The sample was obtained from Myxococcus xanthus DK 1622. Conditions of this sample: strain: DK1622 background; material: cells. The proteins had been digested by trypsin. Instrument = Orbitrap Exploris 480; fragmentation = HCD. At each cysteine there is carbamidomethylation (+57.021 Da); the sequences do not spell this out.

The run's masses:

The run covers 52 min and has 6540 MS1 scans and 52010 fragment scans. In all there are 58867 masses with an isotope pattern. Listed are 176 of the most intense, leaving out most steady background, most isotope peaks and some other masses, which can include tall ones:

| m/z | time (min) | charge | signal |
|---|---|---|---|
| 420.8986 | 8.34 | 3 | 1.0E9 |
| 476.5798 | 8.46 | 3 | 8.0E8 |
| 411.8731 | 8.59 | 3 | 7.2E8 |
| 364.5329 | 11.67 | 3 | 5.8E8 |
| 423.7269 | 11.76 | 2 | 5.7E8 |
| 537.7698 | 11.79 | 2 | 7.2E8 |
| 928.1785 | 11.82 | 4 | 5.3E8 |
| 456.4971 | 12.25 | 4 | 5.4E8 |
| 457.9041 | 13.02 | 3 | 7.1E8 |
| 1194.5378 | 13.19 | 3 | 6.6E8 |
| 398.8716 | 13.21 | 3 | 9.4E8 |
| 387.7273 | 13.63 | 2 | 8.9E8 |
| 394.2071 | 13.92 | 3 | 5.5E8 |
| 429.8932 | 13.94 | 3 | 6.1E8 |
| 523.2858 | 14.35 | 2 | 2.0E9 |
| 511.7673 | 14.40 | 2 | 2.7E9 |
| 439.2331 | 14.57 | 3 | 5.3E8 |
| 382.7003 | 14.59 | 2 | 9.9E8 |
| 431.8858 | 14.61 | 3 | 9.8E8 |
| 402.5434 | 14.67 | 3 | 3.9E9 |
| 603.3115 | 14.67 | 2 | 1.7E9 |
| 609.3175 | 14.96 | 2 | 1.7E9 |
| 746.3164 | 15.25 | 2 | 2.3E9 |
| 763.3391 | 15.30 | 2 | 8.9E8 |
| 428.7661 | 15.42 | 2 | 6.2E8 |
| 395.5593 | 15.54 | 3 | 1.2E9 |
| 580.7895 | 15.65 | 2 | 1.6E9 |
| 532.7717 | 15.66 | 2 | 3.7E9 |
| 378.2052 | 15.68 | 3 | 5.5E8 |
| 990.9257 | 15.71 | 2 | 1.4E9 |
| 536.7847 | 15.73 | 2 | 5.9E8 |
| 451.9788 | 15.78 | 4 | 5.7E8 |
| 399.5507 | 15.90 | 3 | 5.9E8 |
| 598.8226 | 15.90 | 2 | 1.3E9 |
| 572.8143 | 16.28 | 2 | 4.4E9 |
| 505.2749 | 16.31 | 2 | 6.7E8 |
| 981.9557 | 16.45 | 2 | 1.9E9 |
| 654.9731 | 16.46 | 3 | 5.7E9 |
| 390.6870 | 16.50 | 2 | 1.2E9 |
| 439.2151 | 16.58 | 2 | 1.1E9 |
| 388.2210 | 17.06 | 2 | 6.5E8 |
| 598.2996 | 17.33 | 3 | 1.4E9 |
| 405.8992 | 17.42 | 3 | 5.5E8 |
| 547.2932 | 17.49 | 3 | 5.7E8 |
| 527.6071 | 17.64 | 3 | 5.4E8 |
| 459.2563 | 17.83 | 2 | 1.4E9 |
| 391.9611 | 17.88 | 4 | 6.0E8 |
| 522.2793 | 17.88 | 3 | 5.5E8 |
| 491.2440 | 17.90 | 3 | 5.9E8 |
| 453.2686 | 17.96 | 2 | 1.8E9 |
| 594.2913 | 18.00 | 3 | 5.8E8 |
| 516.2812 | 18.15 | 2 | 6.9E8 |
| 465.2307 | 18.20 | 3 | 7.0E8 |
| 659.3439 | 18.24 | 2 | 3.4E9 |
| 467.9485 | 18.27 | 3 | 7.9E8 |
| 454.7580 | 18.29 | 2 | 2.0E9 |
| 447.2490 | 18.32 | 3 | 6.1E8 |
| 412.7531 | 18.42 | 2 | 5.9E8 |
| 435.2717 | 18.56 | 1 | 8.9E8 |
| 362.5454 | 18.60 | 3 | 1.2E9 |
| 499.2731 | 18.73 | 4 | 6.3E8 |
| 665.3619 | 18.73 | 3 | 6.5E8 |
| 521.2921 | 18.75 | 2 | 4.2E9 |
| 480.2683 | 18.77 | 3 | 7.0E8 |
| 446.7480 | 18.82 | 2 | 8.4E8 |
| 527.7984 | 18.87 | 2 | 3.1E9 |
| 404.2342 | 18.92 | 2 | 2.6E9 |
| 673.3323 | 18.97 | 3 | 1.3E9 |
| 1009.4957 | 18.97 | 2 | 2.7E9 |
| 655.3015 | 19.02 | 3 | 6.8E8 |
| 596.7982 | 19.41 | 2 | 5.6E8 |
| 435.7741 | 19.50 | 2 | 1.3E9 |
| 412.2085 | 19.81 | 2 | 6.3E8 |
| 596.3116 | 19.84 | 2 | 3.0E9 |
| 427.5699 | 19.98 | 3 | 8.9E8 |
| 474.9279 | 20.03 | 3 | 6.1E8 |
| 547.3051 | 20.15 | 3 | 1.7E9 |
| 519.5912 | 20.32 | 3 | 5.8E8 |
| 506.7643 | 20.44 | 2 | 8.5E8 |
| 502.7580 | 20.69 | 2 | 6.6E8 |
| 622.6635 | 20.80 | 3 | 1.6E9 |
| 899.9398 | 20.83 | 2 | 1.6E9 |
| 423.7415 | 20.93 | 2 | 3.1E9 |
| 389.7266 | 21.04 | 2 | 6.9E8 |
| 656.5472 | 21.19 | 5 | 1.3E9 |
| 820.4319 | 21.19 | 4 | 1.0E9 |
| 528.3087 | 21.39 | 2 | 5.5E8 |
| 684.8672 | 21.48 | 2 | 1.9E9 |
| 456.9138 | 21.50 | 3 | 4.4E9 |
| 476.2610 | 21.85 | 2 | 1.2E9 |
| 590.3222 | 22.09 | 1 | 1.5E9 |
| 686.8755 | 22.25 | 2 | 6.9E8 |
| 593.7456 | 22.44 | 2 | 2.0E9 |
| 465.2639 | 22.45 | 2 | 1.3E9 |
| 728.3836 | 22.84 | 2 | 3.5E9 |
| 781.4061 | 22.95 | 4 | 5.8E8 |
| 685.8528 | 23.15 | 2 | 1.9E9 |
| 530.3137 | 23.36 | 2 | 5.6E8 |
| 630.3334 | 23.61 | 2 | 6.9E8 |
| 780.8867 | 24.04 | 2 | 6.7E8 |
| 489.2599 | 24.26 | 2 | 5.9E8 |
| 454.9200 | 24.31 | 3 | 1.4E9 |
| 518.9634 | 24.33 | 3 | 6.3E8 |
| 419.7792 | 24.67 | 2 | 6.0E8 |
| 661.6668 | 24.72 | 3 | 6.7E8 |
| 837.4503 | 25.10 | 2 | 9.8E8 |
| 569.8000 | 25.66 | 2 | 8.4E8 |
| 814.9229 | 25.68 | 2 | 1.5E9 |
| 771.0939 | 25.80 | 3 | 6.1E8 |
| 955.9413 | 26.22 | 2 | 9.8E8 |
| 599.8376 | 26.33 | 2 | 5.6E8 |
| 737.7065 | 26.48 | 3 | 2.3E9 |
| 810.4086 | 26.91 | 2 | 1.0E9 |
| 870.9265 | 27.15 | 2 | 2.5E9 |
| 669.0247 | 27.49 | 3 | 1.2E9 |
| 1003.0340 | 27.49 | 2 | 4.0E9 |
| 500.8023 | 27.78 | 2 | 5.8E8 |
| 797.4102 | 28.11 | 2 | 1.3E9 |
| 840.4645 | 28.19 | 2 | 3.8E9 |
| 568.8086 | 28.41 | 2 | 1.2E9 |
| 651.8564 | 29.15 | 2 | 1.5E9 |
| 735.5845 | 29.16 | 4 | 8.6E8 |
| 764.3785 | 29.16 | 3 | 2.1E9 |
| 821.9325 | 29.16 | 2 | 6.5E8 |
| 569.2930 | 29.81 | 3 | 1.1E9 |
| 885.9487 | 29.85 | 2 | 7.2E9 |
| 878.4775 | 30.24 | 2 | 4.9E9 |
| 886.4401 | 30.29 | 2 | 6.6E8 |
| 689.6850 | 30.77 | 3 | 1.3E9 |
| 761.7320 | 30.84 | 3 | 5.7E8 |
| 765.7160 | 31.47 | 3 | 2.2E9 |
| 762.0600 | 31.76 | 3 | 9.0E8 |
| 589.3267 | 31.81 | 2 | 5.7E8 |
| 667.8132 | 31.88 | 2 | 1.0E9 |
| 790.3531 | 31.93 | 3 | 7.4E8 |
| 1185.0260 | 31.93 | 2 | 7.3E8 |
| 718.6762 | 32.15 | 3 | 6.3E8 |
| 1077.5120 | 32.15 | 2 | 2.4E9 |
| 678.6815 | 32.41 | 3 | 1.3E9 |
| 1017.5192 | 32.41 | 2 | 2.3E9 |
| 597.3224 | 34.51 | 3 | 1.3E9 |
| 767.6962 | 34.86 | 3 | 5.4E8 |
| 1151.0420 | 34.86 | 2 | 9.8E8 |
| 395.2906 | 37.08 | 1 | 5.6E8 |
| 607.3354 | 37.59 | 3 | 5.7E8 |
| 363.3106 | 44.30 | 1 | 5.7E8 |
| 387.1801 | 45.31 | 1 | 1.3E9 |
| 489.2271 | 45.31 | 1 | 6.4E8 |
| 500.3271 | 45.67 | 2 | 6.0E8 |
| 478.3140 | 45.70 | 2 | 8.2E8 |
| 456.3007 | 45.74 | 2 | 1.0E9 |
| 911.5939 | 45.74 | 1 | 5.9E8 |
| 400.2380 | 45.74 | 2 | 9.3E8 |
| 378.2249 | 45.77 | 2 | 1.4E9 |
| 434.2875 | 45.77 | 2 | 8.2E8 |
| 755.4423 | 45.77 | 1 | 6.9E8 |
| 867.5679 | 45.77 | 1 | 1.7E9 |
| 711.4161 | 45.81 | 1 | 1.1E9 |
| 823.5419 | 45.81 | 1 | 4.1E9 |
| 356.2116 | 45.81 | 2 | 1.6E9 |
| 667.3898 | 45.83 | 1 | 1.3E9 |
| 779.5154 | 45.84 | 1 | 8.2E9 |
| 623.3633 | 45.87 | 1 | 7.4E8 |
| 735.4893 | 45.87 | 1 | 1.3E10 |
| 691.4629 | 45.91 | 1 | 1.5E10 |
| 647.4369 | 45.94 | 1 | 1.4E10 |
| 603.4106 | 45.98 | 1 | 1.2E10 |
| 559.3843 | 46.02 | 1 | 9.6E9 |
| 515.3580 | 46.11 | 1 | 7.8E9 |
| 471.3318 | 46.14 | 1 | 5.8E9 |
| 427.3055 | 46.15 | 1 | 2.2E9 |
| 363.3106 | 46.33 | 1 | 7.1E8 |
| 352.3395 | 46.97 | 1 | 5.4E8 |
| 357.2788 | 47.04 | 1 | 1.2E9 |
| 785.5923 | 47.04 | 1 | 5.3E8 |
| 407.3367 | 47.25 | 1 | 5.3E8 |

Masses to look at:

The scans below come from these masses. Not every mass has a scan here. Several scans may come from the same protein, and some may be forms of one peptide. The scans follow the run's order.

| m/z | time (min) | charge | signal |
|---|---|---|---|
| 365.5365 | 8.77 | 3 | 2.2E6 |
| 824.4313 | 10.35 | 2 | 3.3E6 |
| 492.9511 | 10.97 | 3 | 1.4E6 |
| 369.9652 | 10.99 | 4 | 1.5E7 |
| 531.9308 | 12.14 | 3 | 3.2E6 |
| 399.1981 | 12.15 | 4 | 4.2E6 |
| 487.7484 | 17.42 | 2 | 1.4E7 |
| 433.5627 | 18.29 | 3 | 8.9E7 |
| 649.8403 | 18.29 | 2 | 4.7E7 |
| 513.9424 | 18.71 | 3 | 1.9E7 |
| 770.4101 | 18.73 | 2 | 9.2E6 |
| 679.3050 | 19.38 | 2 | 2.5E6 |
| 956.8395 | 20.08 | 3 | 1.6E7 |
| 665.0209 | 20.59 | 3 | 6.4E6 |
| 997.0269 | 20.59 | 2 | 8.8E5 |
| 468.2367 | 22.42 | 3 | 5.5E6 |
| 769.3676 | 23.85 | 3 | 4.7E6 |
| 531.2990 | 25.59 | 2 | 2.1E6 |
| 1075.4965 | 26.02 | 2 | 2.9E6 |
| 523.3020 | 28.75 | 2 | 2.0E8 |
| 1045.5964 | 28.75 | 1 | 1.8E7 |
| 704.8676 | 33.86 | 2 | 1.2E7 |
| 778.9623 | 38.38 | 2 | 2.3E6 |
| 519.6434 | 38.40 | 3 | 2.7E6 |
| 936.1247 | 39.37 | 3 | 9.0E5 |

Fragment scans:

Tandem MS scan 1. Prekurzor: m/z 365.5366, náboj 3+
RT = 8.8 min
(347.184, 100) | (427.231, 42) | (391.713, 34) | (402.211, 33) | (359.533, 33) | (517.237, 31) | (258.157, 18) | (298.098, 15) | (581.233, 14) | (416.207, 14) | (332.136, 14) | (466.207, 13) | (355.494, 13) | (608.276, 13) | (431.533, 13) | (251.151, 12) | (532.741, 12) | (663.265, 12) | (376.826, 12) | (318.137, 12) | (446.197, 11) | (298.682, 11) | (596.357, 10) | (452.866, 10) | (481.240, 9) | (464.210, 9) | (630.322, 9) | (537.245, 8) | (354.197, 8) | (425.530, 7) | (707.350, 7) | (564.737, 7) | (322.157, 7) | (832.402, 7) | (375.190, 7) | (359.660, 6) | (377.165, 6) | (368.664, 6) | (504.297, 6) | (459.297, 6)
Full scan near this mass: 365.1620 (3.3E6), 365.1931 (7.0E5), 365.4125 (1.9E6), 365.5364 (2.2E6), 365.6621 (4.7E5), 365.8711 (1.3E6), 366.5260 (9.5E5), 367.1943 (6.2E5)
Candidate peptides:
1) QLAGEHNVVK (strong, 90%)
From: Kinase, pfkB family (MXAN_3720, Q1D617)
Fragment assignments: y5++ = 298.682, y6-H2O++ = 354.197, prec-H2O+++ = 359.533, y7++ = 391.713, b8-H2O++ = 416.207, y8++ = 427.231, y4 = 459.297, b5-H2O = 481.240, y5 = 596.357, b8-NH3 = 832.402

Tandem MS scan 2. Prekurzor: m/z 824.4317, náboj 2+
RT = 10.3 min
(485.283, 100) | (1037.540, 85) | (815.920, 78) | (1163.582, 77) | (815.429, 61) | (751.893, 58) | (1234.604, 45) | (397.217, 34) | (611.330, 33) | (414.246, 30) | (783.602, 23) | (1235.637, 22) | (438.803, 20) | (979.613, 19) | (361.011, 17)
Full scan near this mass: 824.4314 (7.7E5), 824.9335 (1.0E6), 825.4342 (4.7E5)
Candidate peptides:
1) GAPASARPAPASEAPAAR (weak, 60%)
2) something else (weak, 40%)
From: General secretion pathway protein E, N-terminal domain protein (MXAN_4667, Q1D3E0), if the peptide is right
Fragment assignments: y4-NH3 = 397.217, y4 = 414.246, y5 = 485.283, b7 = 611.330, y16-NH3++ = 751.893, prec-H2O++ = 815.429, prec-NH3++ = 815.920, y11 = 1037.540, b13 = 1163.582

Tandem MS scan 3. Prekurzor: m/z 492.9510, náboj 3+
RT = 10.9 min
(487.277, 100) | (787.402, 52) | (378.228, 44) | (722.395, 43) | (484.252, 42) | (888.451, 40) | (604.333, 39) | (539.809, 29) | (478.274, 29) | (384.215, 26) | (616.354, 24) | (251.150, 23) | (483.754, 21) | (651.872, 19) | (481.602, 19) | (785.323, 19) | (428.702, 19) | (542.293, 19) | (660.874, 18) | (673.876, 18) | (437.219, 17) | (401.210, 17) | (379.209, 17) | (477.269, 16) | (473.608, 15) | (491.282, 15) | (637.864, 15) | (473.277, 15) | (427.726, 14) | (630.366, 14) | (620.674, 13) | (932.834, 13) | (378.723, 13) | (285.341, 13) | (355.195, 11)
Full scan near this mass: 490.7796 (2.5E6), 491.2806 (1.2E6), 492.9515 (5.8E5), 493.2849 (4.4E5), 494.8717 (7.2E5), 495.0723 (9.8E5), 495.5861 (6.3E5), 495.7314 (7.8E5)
Candidate peptides:
1) LREVTRPEIHAR (very strong, 99%)
From: Kinase, pfkB family (MXAN_3720, Q1D617)
Fragment assignments: b6++ = 378.228, int(TRPE) = 484.252, prec-NH3+++ = 487.277, b8++ = 491.282, y9++ = 539.809, y10++ = 604.333, b10++ = 616.354, b11++ = 651.872, y11-NH3++ = 673.876, y6 = 722.395

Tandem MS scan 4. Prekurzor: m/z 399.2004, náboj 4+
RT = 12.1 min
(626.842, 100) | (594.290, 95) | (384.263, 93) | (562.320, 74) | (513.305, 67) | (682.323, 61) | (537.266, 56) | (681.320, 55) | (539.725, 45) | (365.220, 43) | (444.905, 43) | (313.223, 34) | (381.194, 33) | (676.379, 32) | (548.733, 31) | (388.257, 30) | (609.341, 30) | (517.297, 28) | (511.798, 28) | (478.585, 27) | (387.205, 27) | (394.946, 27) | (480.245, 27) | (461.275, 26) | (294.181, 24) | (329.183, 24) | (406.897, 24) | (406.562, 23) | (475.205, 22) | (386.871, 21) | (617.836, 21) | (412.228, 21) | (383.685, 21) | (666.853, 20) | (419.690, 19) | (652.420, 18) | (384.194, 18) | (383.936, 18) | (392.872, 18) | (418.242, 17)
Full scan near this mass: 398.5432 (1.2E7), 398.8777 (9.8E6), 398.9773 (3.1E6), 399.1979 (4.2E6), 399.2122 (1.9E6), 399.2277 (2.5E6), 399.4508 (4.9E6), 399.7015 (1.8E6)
Candidate peptides:
1) CTDSDKEKIEGAIK (strong, 90%)
From: Lipoprotein (MXAN_1468, Q1DC98)
Fragment assignments: y3-H2O = 313.223, y4 = 388.257, prec-NH3++++ = 394.946, y11+++ = 406.562, y11+++ M+1 = 406.897, y12+++ = 444.905, y13+++ = 478.585, y5 = 517.297, y11++ = 609.341, y12++ = 666.853

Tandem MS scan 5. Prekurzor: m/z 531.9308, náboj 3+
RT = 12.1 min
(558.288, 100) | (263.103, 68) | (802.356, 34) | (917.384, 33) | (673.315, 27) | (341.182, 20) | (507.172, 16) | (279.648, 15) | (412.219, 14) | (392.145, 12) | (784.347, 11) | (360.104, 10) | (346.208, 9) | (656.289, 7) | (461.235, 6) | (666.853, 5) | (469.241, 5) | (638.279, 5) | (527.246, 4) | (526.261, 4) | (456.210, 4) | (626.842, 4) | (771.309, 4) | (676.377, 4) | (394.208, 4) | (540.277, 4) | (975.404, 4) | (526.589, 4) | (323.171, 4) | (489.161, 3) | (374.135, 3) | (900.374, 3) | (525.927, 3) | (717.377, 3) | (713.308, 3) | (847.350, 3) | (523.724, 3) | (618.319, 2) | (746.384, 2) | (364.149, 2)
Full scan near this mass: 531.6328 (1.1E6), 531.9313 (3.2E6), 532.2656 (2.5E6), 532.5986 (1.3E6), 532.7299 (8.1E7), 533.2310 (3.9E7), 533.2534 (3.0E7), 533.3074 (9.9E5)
Candidate peptides:
1) CTDSDKEKIEGAIK (weak, 60%)
2) something else (weak, 40%)
From: Lipoprotein (MXAN_1468, Q1DC98), if the peptide is right
Fragment assignments: prec-H2O+++ = 525.927, prec-NH3+++ = 526.261, y12++ = 666.853, y13++ = 717.377
Likely interfering peptide: FDEDPDKAGA/2 at m/z 532.73, with b2 = 263.103, y4 = 346.208, b3 = 392.145, y5 = 461.235, b4 = 507.172, y6 = 558.288, y7 = 673.315, y8 = 802.356, b7 = 847.350, y9 = 917.384, b9 = 975.404

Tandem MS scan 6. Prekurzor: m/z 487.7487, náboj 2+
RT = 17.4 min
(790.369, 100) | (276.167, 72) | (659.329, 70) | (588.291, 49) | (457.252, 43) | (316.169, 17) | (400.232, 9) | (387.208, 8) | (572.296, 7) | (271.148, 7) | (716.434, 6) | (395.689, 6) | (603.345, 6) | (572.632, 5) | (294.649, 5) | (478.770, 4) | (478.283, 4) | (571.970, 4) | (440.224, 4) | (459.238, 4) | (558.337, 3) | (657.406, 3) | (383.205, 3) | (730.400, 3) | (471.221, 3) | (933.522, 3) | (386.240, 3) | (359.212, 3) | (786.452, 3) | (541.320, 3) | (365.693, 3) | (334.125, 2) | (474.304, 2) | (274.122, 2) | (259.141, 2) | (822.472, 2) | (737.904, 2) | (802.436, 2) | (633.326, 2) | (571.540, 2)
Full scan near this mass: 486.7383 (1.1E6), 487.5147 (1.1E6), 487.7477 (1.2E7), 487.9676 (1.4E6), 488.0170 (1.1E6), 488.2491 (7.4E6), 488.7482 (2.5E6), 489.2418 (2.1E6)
Candidate peptides:
1) AIMAMGPQR (very strong, 99%)
From: Kinase, pfkB family (MXAN_3720, Q1D617)
Fragment assignments: y5++ = 294.649, b3 = 316.169, int(MAM) = 334.125, a4 = 359.212, y3-NH3 = 383.205, b4 = 387.208, y7++ = 395.689, y3 = 400.232, y4-NH3 = 440.224, y4 = 457.252, y5 = 588.291, y6 = 659.329, y7 = 790.369

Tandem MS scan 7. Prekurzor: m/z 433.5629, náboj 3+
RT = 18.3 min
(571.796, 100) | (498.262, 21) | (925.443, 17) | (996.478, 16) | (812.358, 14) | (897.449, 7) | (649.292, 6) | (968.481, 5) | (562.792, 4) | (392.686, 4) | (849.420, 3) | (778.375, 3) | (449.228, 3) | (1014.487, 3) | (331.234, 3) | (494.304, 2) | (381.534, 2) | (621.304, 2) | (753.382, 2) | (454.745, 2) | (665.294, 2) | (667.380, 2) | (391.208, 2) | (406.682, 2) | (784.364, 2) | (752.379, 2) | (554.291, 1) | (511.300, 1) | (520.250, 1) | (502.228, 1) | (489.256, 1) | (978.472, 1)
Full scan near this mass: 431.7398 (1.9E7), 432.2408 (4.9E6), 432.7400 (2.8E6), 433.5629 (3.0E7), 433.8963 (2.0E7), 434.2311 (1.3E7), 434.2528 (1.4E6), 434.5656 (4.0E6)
Candidate peptides:
1) GVFSREEYLAK (very strong, 99%)
From: General secretion pathway protein E, N-terminal domain protein (MXAN_4667, Q1D3E0)
Fragment assignments: y3 = 331.234, y9+++ = 381.534, int(FSR) = 391.208, y7++ = 454.745, y8-H2O++ = 489.256, y4 = 494.304, y8++ = 498.262, int(SREE) = 502.228, int(FSRE) = 520.250, y9-H2O++ = 562.792, y9++ = 571.796, y6 = 752.379

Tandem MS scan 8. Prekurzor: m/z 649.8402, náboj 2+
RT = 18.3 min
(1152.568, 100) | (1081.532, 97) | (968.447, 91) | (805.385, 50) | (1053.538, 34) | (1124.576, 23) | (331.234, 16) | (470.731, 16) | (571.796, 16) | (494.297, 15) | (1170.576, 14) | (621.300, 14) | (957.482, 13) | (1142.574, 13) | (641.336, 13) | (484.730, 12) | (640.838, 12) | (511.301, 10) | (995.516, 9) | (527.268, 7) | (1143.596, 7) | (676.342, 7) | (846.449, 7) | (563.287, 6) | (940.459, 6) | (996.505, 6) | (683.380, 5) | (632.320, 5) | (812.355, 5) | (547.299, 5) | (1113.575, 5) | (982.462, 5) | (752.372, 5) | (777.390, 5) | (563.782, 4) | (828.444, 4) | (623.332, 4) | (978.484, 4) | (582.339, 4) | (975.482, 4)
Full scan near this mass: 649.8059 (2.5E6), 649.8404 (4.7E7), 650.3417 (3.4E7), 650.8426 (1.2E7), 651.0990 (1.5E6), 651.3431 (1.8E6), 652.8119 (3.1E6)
Same neutral mass as scan 7, at another charge and at about the same time. The peaks in common include scan 7's y3, y4 and y9++.
Candidate peptides:
1) GVFSREEYLAK (very strong, 99%)
From: General secretion pathway protein E, N-terminal domain protein (MXAN_4667, Q1D3E0)
Fragment assignments: y3 = 331.234, b8++ = 484.730, y4 = 494.297, b5 = 547.299, y9-NH3++ = 563.287, y9++ = 571.796, prec-H2O++ = 640.838, prec-H2O++ M+1 = 641.336, b6 = 676.342, a7 = 777.390, b7 = 805.385, b8 = 968.447, y8-NH3 = 978.484, y8 = 995.516, a9 = 1053.538, b9 = 1081.532, y9-H2O = 1124.576, y9 = 1142.574, b10 = 1152.568

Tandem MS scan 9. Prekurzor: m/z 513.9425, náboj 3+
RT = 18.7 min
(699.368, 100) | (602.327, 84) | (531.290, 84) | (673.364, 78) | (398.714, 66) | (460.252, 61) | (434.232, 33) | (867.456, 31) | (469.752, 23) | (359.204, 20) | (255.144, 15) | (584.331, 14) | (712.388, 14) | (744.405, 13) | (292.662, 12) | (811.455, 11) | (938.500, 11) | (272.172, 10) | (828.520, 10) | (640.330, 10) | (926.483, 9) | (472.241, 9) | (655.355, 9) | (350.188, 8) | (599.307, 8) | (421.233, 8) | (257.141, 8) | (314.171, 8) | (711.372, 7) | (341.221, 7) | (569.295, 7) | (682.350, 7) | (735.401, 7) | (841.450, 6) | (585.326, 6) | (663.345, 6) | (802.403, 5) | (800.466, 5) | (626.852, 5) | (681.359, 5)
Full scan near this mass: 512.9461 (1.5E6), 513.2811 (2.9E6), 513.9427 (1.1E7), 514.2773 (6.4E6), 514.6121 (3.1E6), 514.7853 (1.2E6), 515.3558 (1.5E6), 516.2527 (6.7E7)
Candidate peptides:
1) NLKDLDPAAAATSPR (very strong, 99%)
From: General secretion pathway protein E, N-terminal domain protein (MXAN_4667, Q1D3E0)
Fragment assignments: y2-NH3 = 255.144, y5-H2O++ = 257.141, y2 = 272.172, y6-H2O++ = 292.662, b6++ = 350.188, y3 = 359.204, b7++ = 398.714, y9++ = 421.233, b8++ = 434.232, y4 = 460.252, b9++ = 469.752, int(KDLD) = 472.241, y5 = 531.290, y6 = 602.327, y7-H2O = 655.355, y7 = 673.364, b6-H2O = 681.359, b6 = 699.368, y8 = 744.405, y9 = 841.450, b8 = 867.456, b9 = 938.500

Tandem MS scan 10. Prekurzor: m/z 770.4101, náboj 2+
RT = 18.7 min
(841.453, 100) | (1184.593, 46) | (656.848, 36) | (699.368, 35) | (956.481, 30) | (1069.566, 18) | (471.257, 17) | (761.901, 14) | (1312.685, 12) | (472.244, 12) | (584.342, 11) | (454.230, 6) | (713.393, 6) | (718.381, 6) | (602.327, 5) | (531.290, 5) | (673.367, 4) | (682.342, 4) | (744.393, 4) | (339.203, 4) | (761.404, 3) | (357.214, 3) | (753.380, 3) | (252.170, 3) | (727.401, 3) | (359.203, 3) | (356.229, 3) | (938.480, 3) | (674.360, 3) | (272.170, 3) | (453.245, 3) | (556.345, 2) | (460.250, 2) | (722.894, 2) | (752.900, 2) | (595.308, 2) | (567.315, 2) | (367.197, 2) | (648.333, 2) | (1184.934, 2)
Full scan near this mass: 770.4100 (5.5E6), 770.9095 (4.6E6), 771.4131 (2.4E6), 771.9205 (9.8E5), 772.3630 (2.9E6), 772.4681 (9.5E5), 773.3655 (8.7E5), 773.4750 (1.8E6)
Same neutral mass as scan 9, at another charge and at about the same time. The peaks in common include that scan's b6, y2, y3, y4, y5, y6, y7 and y9.
Candidate peptides:
1) NLKDLDPAAAATSPR (very strong, 99%)
From: General secretion pathway protein E, N-terminal domain protein (MXAN_4667, Q1D3E0)
Fragment assignments: y2 = 272.170, b3-NH3 = 339.203, b3 = 356.229, int(LKD) = 357.214, y3 = 359.203, b4-H2O = 453.245, b4-NH3 = 454.230, y4 = 460.250, b4 = 471.257, int(KDLD) = 472.244, y5 = 531.290, a5 = 556.345, b5-NH3 = 567.315, b5 = 584.342, y6 = 602.327, y13-NH3++ = 648.333, y13++ = 656.848, y7 = 673.367, b6-NH3 = 682.342, b6 = 699.368, y14++ = 713.393, prec-H2O++ = 761.404, prec-NH3++ = 761.901, y9 = 841.453, y10 = 956.481, y11 = 1069.566, y12 = 1184.593, y13 = 1312.685

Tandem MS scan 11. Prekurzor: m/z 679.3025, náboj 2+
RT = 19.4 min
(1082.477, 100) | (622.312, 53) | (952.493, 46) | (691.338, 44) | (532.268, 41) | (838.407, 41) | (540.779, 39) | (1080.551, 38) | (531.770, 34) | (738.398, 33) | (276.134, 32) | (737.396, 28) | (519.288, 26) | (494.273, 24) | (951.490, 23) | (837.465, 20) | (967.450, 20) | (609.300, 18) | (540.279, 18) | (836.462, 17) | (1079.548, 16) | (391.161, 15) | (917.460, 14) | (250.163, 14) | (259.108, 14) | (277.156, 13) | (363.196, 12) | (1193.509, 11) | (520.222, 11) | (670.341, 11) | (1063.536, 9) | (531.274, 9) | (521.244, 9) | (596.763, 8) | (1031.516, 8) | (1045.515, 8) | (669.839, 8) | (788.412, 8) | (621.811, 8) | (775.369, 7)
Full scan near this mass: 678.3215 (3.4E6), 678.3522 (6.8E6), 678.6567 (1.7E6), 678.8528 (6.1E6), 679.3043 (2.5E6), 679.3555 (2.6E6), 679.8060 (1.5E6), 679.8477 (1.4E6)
Candidate peptides:
1) FQDEFGDGVSTR (very strong, 99%)
From: Uncharacterized protein (MXAN_6254, Q1CYZ0)
Fragment assignments: b2-NH3 = 259.108, b2 = 276.134, y3 = 363.196, b3 = 391.161, y5 = 519.288, y11-H2O++ = 596.763, y7 = 691.338, y8 = 838.407, y9 = 967.450, y10 = 1082.477, y11-NH3 = 1193.509

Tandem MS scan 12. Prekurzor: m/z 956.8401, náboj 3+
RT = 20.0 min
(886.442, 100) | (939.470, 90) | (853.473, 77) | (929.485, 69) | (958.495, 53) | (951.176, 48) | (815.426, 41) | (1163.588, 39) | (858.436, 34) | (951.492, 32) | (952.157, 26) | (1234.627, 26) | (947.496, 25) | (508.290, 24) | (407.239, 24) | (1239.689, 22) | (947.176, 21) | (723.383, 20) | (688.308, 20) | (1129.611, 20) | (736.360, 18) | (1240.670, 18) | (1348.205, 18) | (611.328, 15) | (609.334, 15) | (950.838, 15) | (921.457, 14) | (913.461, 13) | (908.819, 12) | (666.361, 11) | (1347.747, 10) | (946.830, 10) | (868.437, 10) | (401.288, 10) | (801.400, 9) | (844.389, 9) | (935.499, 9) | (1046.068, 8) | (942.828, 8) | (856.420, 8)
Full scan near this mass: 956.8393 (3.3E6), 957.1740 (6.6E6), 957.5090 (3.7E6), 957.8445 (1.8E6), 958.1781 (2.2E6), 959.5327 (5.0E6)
Candidate peptides:
1) GAPASARPAPASEAPAARPAAASGSPAELLR (weak, 60%)
2) something else (weak, 40%)
From: General secretion pathway protein E, N-terminal domain protein (MXAN_4667, Q1D3E0), if the peptide is right
Fragment assignments: y3 = 401.288, b7 = 611.328, b18++ = 815.426, y18++ = 853.473, b11-H2O = 929.485, b11 = 947.496, prec-H2O+++ = 950.838, prec-NH3+++ = 951.176, y24++ = 1129.611, b13 = 1163.588, b14 = 1234.627, y13 = 1239.689

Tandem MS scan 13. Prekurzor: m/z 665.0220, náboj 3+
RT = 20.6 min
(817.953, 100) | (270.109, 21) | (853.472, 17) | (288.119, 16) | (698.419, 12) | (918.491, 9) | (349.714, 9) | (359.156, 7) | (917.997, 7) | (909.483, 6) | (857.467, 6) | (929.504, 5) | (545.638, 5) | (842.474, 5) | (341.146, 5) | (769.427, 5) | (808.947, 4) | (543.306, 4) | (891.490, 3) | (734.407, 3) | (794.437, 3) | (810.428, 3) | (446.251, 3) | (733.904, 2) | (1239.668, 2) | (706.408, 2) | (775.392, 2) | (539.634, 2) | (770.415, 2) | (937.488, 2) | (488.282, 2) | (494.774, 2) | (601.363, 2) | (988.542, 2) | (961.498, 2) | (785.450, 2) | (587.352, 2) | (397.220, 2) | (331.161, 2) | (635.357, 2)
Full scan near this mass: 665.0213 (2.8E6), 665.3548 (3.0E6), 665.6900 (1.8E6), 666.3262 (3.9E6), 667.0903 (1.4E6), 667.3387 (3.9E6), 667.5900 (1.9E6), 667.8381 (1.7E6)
Candidate peptides:
1) ASEAPAARPAAASGSPAELLR (very strong, 99%)
From: General secretion pathway protein E, N-terminal domain protein (MXAN_4667, Q1D3E0)
Fragment assignments: b3-H2O = 270.109, b3 = 288.119, a4 = 331.161, b4-H2O = 341.146, y6++ = 349.714, b4 = 359.156, y5 = 601.363, y6 = 698.419, y15++ = 733.904, y15++ M+1 = 734.407, y16++ = 769.427, y7 = 785.450, y17-H2O++ = 808.947, y17++ = 817.953, y8 = 842.474, y18++ = 853.472, y19-NH3++ = 909.483, y19++ = 917.997, y19++ M+1 = 918.491, y9 = 929.504, y13 = 1239.668

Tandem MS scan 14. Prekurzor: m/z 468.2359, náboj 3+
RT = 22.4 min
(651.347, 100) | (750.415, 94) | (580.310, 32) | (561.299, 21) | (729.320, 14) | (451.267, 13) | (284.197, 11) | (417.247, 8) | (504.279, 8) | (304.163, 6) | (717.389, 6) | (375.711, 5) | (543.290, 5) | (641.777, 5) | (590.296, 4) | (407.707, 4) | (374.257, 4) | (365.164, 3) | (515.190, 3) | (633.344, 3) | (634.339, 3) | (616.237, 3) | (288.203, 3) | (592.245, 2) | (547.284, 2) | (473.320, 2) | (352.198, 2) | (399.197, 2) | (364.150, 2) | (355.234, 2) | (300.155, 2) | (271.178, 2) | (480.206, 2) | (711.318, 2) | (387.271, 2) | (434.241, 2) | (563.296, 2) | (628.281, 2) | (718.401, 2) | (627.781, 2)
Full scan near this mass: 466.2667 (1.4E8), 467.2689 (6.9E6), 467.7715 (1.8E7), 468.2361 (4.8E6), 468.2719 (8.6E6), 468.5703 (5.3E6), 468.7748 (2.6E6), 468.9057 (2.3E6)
Candidate peptides:
1) LTHFDDLGSLER (very strong, 99%)
From: Kinase, pfkB family (MXAN_3720, Q1D617)
Fragment assignments: y2 = 304.163, b3 = 352.198, b6++ = 365.164, y3 = 417.247, y4 = 504.279, y5-H2O = 543.290, y5 = 561.299, b6 = 729.320
Likely interfering peptide: ALVAEYIR/2 at m/z 467.77, with b3 = 284.197, y2 = 288.203, b4 = 355.234, y3 = 451.267, y4 = 580.310, y5 = 651.347, y6 = 750.415

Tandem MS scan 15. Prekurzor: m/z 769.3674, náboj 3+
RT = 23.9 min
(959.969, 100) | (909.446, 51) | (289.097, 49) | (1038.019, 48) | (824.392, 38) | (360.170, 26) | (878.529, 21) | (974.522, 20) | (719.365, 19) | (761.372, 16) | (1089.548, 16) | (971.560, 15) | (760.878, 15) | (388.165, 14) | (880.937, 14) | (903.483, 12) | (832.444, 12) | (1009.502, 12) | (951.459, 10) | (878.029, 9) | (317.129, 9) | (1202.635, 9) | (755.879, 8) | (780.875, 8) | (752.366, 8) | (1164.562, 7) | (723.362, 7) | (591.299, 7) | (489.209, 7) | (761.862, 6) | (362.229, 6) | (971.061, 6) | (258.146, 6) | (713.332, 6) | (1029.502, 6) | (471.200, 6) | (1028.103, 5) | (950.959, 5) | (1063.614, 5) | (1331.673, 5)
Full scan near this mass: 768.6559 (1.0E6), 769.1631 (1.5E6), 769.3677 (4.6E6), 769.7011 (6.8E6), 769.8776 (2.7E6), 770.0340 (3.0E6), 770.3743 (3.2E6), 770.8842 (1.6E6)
Candidate peptides:
1) ACGVTGLSDNELDAAIQQCKR (very strong, 99%)
From: Lipoprotein (MXAN_1468, Q1DC98)
Fragment assignments: int(GVT) = 258.146, b3 = 289.097, int(CGV) = 317.129, a4 = 360.170, b4 = 388.165, b5-H2O = 471.200, b5 = 489.209, y4 = 591.299, y5 = 719.365, y12++ = 723.362, y13++ = 780.875, y14++ = 824.392, y6 = 832.444, y15++ = 880.937, y7 = 903.483, y16++ = 909.446, y17-H2O++ = 950.959, y17-NH3++ = 951.459, y17++ = 959.969, y8 = 974.522, y18++ = 1009.502, y19-NH3++ = 1029.502, y19++ = 1038.019, y9 = 1089.548, y10 = 1202.635, y11 = 1331.673

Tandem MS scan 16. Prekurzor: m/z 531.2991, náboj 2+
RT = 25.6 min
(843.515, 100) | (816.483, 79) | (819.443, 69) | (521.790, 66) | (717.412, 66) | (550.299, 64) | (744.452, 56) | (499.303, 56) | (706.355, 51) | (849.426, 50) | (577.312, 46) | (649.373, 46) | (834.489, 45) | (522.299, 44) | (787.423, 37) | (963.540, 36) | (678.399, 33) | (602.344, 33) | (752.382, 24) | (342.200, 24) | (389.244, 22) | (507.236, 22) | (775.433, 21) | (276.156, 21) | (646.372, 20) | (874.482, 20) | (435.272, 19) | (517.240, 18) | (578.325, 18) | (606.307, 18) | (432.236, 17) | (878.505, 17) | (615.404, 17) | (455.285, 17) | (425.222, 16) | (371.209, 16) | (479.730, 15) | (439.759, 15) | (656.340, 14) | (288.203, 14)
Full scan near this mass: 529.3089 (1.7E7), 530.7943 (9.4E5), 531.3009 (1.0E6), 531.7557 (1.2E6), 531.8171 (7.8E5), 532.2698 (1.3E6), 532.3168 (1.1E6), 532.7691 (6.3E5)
Candidate peptides:
1) AM(ox)VELLIEK (very strong, 99%)
From: General secretion pathway protein E, N-terminal domain protein (MXAN_4667, Q1D3E0)
Fragment assignments: y2 = 276.156, y3 = 389.244, prec-CH4SO++ = 499.303, prec-H2O++ = 522.299, y5 = 615.404, y6 = 744.452, y7 = 843.515

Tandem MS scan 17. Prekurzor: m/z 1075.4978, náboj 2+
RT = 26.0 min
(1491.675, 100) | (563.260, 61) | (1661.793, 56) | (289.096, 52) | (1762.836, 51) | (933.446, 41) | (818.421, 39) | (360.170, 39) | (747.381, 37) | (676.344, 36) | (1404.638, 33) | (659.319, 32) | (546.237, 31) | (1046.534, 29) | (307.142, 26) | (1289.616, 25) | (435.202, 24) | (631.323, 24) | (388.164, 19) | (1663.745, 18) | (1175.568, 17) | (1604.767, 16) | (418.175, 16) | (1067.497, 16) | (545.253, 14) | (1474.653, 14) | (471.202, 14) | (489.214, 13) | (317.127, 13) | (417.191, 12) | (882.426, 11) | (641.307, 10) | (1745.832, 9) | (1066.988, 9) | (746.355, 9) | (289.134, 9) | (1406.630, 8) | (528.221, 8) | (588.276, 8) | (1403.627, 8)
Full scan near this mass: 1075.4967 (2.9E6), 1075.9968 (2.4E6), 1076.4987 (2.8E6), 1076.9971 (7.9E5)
Against scan 15, this peptide measures about 156.10 Da lighter. Recurring here: scan 15's b3, b4 and b5. Shifted by that mass: that scan's y4 to 435.202 (y3 here), y5 to 563.260 (y4 here), y6 to 676.344 (y5 here), y7 to 747.381 (y6 here), y8 to 818.421 (y7 here).
Candidate peptides:
1) ACGVTGLSDNELDAAIQQCK (very strong, 99%)
From: Lipoprotein (MXAN_1468, Q1DC98)
Fragment assignments: b3 = 289.096, y2-H2O = 289.134, y2 = 307.142, int(CGV) = 317.127, a4 = 360.170, b4 = 388.164, y3-H2O = 417.191, y3-NH3 = 418.175, y3 = 435.202, b5-H2O = 471.202, b5 = 489.214, b6-H2O = 528.221, y4-H2O = 545.253, b6 = 546.237, y4 = 563.260, a7 = 631.323, b7-H2O = 641.307, b7 = 659.319, y5 = 676.344, b8 = 746.355, y6 = 747.381, y7 = 818.421, y8 = 933.446, y9 = 1046.534, prec-NH3++ = 1066.988, prec-NH3++ M+1 = 1067.497, y10 = 1175.568, y11 = 1289.616, b14 = 1403.627, y12 = 1404.638, b15 = 1474.653, y13 = 1491.675, y14 = 1604.767, y15 = 1661.793, y16-NH3 = 1745.832, y16 = 1762.836

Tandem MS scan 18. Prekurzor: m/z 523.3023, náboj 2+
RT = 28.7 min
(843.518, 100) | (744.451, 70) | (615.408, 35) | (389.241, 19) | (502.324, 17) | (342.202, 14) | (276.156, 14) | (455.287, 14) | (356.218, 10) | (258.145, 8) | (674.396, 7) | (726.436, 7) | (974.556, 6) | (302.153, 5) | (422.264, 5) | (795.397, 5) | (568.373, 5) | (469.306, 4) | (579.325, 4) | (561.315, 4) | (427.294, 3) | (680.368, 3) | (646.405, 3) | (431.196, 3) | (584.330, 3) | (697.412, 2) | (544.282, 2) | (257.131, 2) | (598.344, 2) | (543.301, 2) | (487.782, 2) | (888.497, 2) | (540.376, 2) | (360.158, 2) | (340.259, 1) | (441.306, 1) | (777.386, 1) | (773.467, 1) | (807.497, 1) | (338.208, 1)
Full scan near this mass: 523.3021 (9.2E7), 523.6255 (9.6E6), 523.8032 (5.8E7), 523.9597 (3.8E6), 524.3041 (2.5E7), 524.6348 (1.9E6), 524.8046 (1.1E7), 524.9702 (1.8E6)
Relative to scan 16, the neutral mass is about 15.99 Da lighter. Recurring here: that scan's y2, y3, y5, y6 and y7.
Candidate peptides:
1) AMVELLIEK (very strong, 99%)
From: General secretion pathway protein E, N-terminal domain protein (MXAN_4667, Q1D3E0)
Fragment assignments: y2-H2O = 258.145, y2 = 276.156, b3 = 302.153, int(ELL-H2O) = 338.208, int(LLI) = 340.259, int(VEL) = 342.202, int(ELL) = 356.218, int(MVE) = 360.158, y3 = 389.241, y7++ = 422.264, b4 = 431.196, int(VELL) = 455.287, int(ELLI) = 469.306, y8++ = 487.782, y4 = 502.324, b5 = 544.282, y5 = 615.408, y6-H2O = 726.436, y6 = 744.451, y7 = 843.518, y8 = 974.556

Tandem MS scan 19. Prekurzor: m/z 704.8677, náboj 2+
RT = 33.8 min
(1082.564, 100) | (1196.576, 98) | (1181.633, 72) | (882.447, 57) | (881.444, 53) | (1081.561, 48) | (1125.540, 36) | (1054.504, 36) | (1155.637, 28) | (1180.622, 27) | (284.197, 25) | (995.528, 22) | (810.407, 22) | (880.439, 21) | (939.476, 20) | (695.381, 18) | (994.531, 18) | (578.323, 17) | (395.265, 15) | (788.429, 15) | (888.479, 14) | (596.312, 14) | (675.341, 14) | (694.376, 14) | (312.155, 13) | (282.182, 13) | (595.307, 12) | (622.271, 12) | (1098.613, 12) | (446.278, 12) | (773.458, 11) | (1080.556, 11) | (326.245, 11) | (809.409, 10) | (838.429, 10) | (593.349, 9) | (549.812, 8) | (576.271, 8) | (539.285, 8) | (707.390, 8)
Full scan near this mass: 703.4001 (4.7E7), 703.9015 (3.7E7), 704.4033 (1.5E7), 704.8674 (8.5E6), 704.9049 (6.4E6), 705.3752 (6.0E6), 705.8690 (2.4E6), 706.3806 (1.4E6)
Candidate peptides:
1) LVAADTMNFWIK (very strong, 99%)
From: Kinase, pfkB family (MXAN_3720, Q1D617)
Fragment assignments: b3 = 284.197, y3 = 446.278, y4 = 593.349, y5 = 707.390, y6 = 838.429, y7 = 939.476, y8 = 1054.504, y9 = 1125.540, y10 = 1196.576
Likely interfering peptide: LLVSIADVGEYVK/2 at m/z 703.40, with b3 = 326.245, y5 = 595.307, y6 = 694.376, y7 = 809.409, y8 = 880.439, y10 = 1080.556

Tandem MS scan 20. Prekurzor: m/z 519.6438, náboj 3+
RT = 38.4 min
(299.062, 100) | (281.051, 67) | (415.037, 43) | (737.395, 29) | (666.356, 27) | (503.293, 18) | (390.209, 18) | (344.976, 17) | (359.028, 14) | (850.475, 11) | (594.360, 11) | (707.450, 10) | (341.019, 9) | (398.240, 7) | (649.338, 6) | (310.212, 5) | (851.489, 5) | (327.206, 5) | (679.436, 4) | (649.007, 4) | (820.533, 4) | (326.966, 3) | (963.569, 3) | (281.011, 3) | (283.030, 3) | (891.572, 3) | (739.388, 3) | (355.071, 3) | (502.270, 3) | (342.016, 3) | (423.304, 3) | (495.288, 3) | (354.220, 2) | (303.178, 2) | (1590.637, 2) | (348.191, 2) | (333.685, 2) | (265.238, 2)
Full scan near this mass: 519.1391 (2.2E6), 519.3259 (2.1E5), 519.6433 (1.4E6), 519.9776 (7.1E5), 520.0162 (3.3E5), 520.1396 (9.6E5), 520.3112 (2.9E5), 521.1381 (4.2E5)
Candidate peptides:
1) IVNAPVLLAYLSQR (very strong, 99%)
From: Uncharacterized protein (MXAN_6254, Q1CYZ0)
Fragment assignments: y2 = 303.178, int(PVL) = 310.212, b3 = 327.206, y5++ = 333.685, int(LAY) = 348.191, y3 = 390.209, b4 = 398.240, b5 = 495.288, y4 = 503.293, b6 = 594.360, y5-NH3 = 649.338, y5 = 666.356, b7 = 707.450, y6 = 737.395, b8 = 820.533, y7 = 850.475, b9 = 891.572, y8 = 963.569

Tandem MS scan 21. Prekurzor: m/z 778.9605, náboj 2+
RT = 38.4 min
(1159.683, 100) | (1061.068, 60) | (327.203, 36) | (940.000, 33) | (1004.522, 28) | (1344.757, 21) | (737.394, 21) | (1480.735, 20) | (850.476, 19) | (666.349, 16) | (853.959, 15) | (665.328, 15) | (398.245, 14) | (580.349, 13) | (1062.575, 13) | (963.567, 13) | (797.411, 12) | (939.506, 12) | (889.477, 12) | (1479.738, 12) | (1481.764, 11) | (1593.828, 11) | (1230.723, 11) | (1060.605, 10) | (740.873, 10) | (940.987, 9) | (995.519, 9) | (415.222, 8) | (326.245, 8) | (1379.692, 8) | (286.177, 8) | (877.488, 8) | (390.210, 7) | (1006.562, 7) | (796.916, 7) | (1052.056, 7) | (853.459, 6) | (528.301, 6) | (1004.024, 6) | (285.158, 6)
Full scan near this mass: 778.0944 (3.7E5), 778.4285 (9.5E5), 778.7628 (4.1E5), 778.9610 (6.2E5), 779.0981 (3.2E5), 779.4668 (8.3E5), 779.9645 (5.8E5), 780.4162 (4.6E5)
Same neutral mass as scan 20, at another charge and at about the same time. Recurring here: scan 20's b3, b4, y3, y5, y6, y7 and y8.
Candidate peptides:
1) IVNAPVLLAYLSQR (very strong, 99%)
From: Uncharacterized protein (MXAN_6254, Q1CYZ0)
Fragment assignments: int(VNA) = 285.158, b3 = 327.203, y3 = 390.210, b4 = 398.245, y10++ = 580.349, y5 = 666.349, y6 = 737.394, y7 = 850.476, y8 = 963.567, y10 = 1159.683, y11 = 1230.723, y12 = 1344.757
Likely interfering peptide: VILETALLTDEEKVIACSLSK/3 at m/z 778.09, with b3 = 326.245, y6 = 665.328, y8 = 877.488, y13 = 1479.738

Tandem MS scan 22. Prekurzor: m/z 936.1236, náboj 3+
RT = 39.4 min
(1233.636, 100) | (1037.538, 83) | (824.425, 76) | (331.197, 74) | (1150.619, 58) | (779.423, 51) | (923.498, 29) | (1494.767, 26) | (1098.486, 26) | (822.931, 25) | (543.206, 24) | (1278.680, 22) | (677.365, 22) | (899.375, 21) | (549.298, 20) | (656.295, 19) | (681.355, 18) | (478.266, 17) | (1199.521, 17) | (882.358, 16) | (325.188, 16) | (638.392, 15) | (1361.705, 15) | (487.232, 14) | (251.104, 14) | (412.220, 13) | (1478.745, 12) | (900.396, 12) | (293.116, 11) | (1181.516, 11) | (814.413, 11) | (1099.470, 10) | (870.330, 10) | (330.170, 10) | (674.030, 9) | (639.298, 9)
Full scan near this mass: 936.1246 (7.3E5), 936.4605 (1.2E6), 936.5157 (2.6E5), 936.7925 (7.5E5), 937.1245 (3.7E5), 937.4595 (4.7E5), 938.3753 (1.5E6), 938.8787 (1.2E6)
Candidate peptides:
1) YSYELNEAQTLDTQLNVFQAFSPK (very strong, 99%)
From: Kinase, pfkB family (MXAN_3720, Q1D617)
Fragment assignments: b2 = 251.104, y3 = 331.197, y4 = 478.266, b4 = 543.206, y5 = 549.298, b5 = 656.295, y6 = 677.365, y12-H2O++ = 681.355, y7 = 824.425, b7-NH3 = 882.358, b7 = 899.375, y8 = 923.498, y9 = 1037.538, b9 = 1098.486, y10 = 1150.619, b10-H2O = 1181.516, b10 = 1199.521, y11 = 1278.680, y12-H2O = 1361.705, y13 = 1494.767

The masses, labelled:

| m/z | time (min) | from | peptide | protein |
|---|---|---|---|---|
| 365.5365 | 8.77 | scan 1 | QLAGEHNVVK | Kinase, pfkB family (Q1D617) |
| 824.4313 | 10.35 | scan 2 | GAPASARPAPASEAPAAR (uncertain) | General secretion pathway protein E, N-terminal domain protein (Q1D3E0), if the peptide is right |
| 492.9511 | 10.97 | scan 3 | LREVTRPEIHAR | Kinase, pfkB family (Q1D617) |
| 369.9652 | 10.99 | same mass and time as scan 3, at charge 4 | LREVTRPEIHAR | Kinase, pfkB family (Q1D617) |
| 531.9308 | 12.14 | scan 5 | CTDSDKEKIEGAIK (uncertain) | Lipoprotein (Q1DC98), if the peptide is right |
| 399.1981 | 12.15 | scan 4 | CTDSDKEKIEGAIK | Lipoprotein (Q1DC98) |
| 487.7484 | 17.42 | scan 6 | AIMAMGPQR | Kinase, pfkB family (Q1D617) |
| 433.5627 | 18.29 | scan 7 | GVFSREEYLAK | General secretion pathway protein E, N-terminal domain protein (Q1D3E0) |
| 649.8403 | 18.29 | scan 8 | GVFSREEYLAK | General secretion pathway protein E, N-terminal domain protein (Q1D3E0) |
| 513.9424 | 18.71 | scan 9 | NLKDLDPAAAATSPR | General secretion pathway protein E, N-terminal domain protein (Q1D3E0) |
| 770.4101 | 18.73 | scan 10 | NLKDLDPAAAATSPR | General secretion pathway protein E, N-terminal domain protein (Q1D3E0) |
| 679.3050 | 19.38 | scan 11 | FQDEFGDGVSTR | Uncharacterized protein (Q1CYZ0) |
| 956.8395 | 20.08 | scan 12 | GAPASARPAPASEAPAARPAAASGSPAELLR (uncertain) | General secretion pathway protein E, N-terminal domain protein (Q1D3E0), if the peptide is right |
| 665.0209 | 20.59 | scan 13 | ASEAPAARPAAASGSPAELLR | General secretion pathway protein E, N-terminal domain protein (Q1D3E0) |
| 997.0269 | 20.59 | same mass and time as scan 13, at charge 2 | ASEAPAARPAAASGSPAELLR | General secretion pathway protein E, N-terminal domain protein (Q1D3E0) |
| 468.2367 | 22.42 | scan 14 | LTHFDDLGSLER | Kinase, pfkB family (Q1D617) |
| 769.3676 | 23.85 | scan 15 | ACGVTGLSDNELDAAIQQCKR | Lipoprotein (Q1DC98) |
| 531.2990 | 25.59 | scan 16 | AM(ox)VELLIEK | General secretion pathway protein E, N-terminal domain protein (Q1D3E0) |
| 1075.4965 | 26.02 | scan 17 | ACGVTGLSDNELDAAIQQCK | Lipoprotein (Q1DC98) |
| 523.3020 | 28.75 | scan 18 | AMVELLIEK | General secretion pathway protein E, N-terminal domain protein (Q1D3E0) |
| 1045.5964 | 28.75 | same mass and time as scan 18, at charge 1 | AMVELLIEK | General secretion pathway protein E, N-terminal domain protein (Q1D3E0) |
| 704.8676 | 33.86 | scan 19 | LVAADTMNFWIK | Kinase, pfkB family (Q1D617) |
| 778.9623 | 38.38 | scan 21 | IVNAPVLLAYLSQR | Uncharacterized protein (Q1CYZ0) |
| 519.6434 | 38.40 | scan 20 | IVNAPVLLAYLSQR | Uncharacterized protein (Q1CYZ0) |
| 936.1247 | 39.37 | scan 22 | YSYELNEAQTLDTQLNVFQAFSPK | Kinase, pfkB family (Q1D617) |

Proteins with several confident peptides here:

- Scans 1, 3, 6, 14, 19 and 22: 6 peptides of Kinase, pfkB family (MXAN_3720, Q1D617). These scans cover residues 84-107, 140-151, 176-185, 189-197, 279-290 and 297-308 of its 308 residues.
- Scans 4, 15 and 17: 3 peptides of Lipoprotein (MXAN_1468, Q1DC98). These scans cover residues 44-64 and 69-82 of its 129 residues. Scan 5 may belong here too.
- Scans 7, 8, 9, 10, 13, 16 and 18: 4 peptides of General secretion pathway protein E, N-terminal domain protein (MXAN_4667, Q1D3E0). These scans cover residues 169-183, 194-214 and 229-248 of its 251 residues. Scans 2 and 12 may belong here too.
- Scans 11, 20 and 21: 2 peptides of Uncharacterized protein (MXAN_6254, Q1CYZ0). These scans cover residues 206-217 and 235-248 of its 251 residues.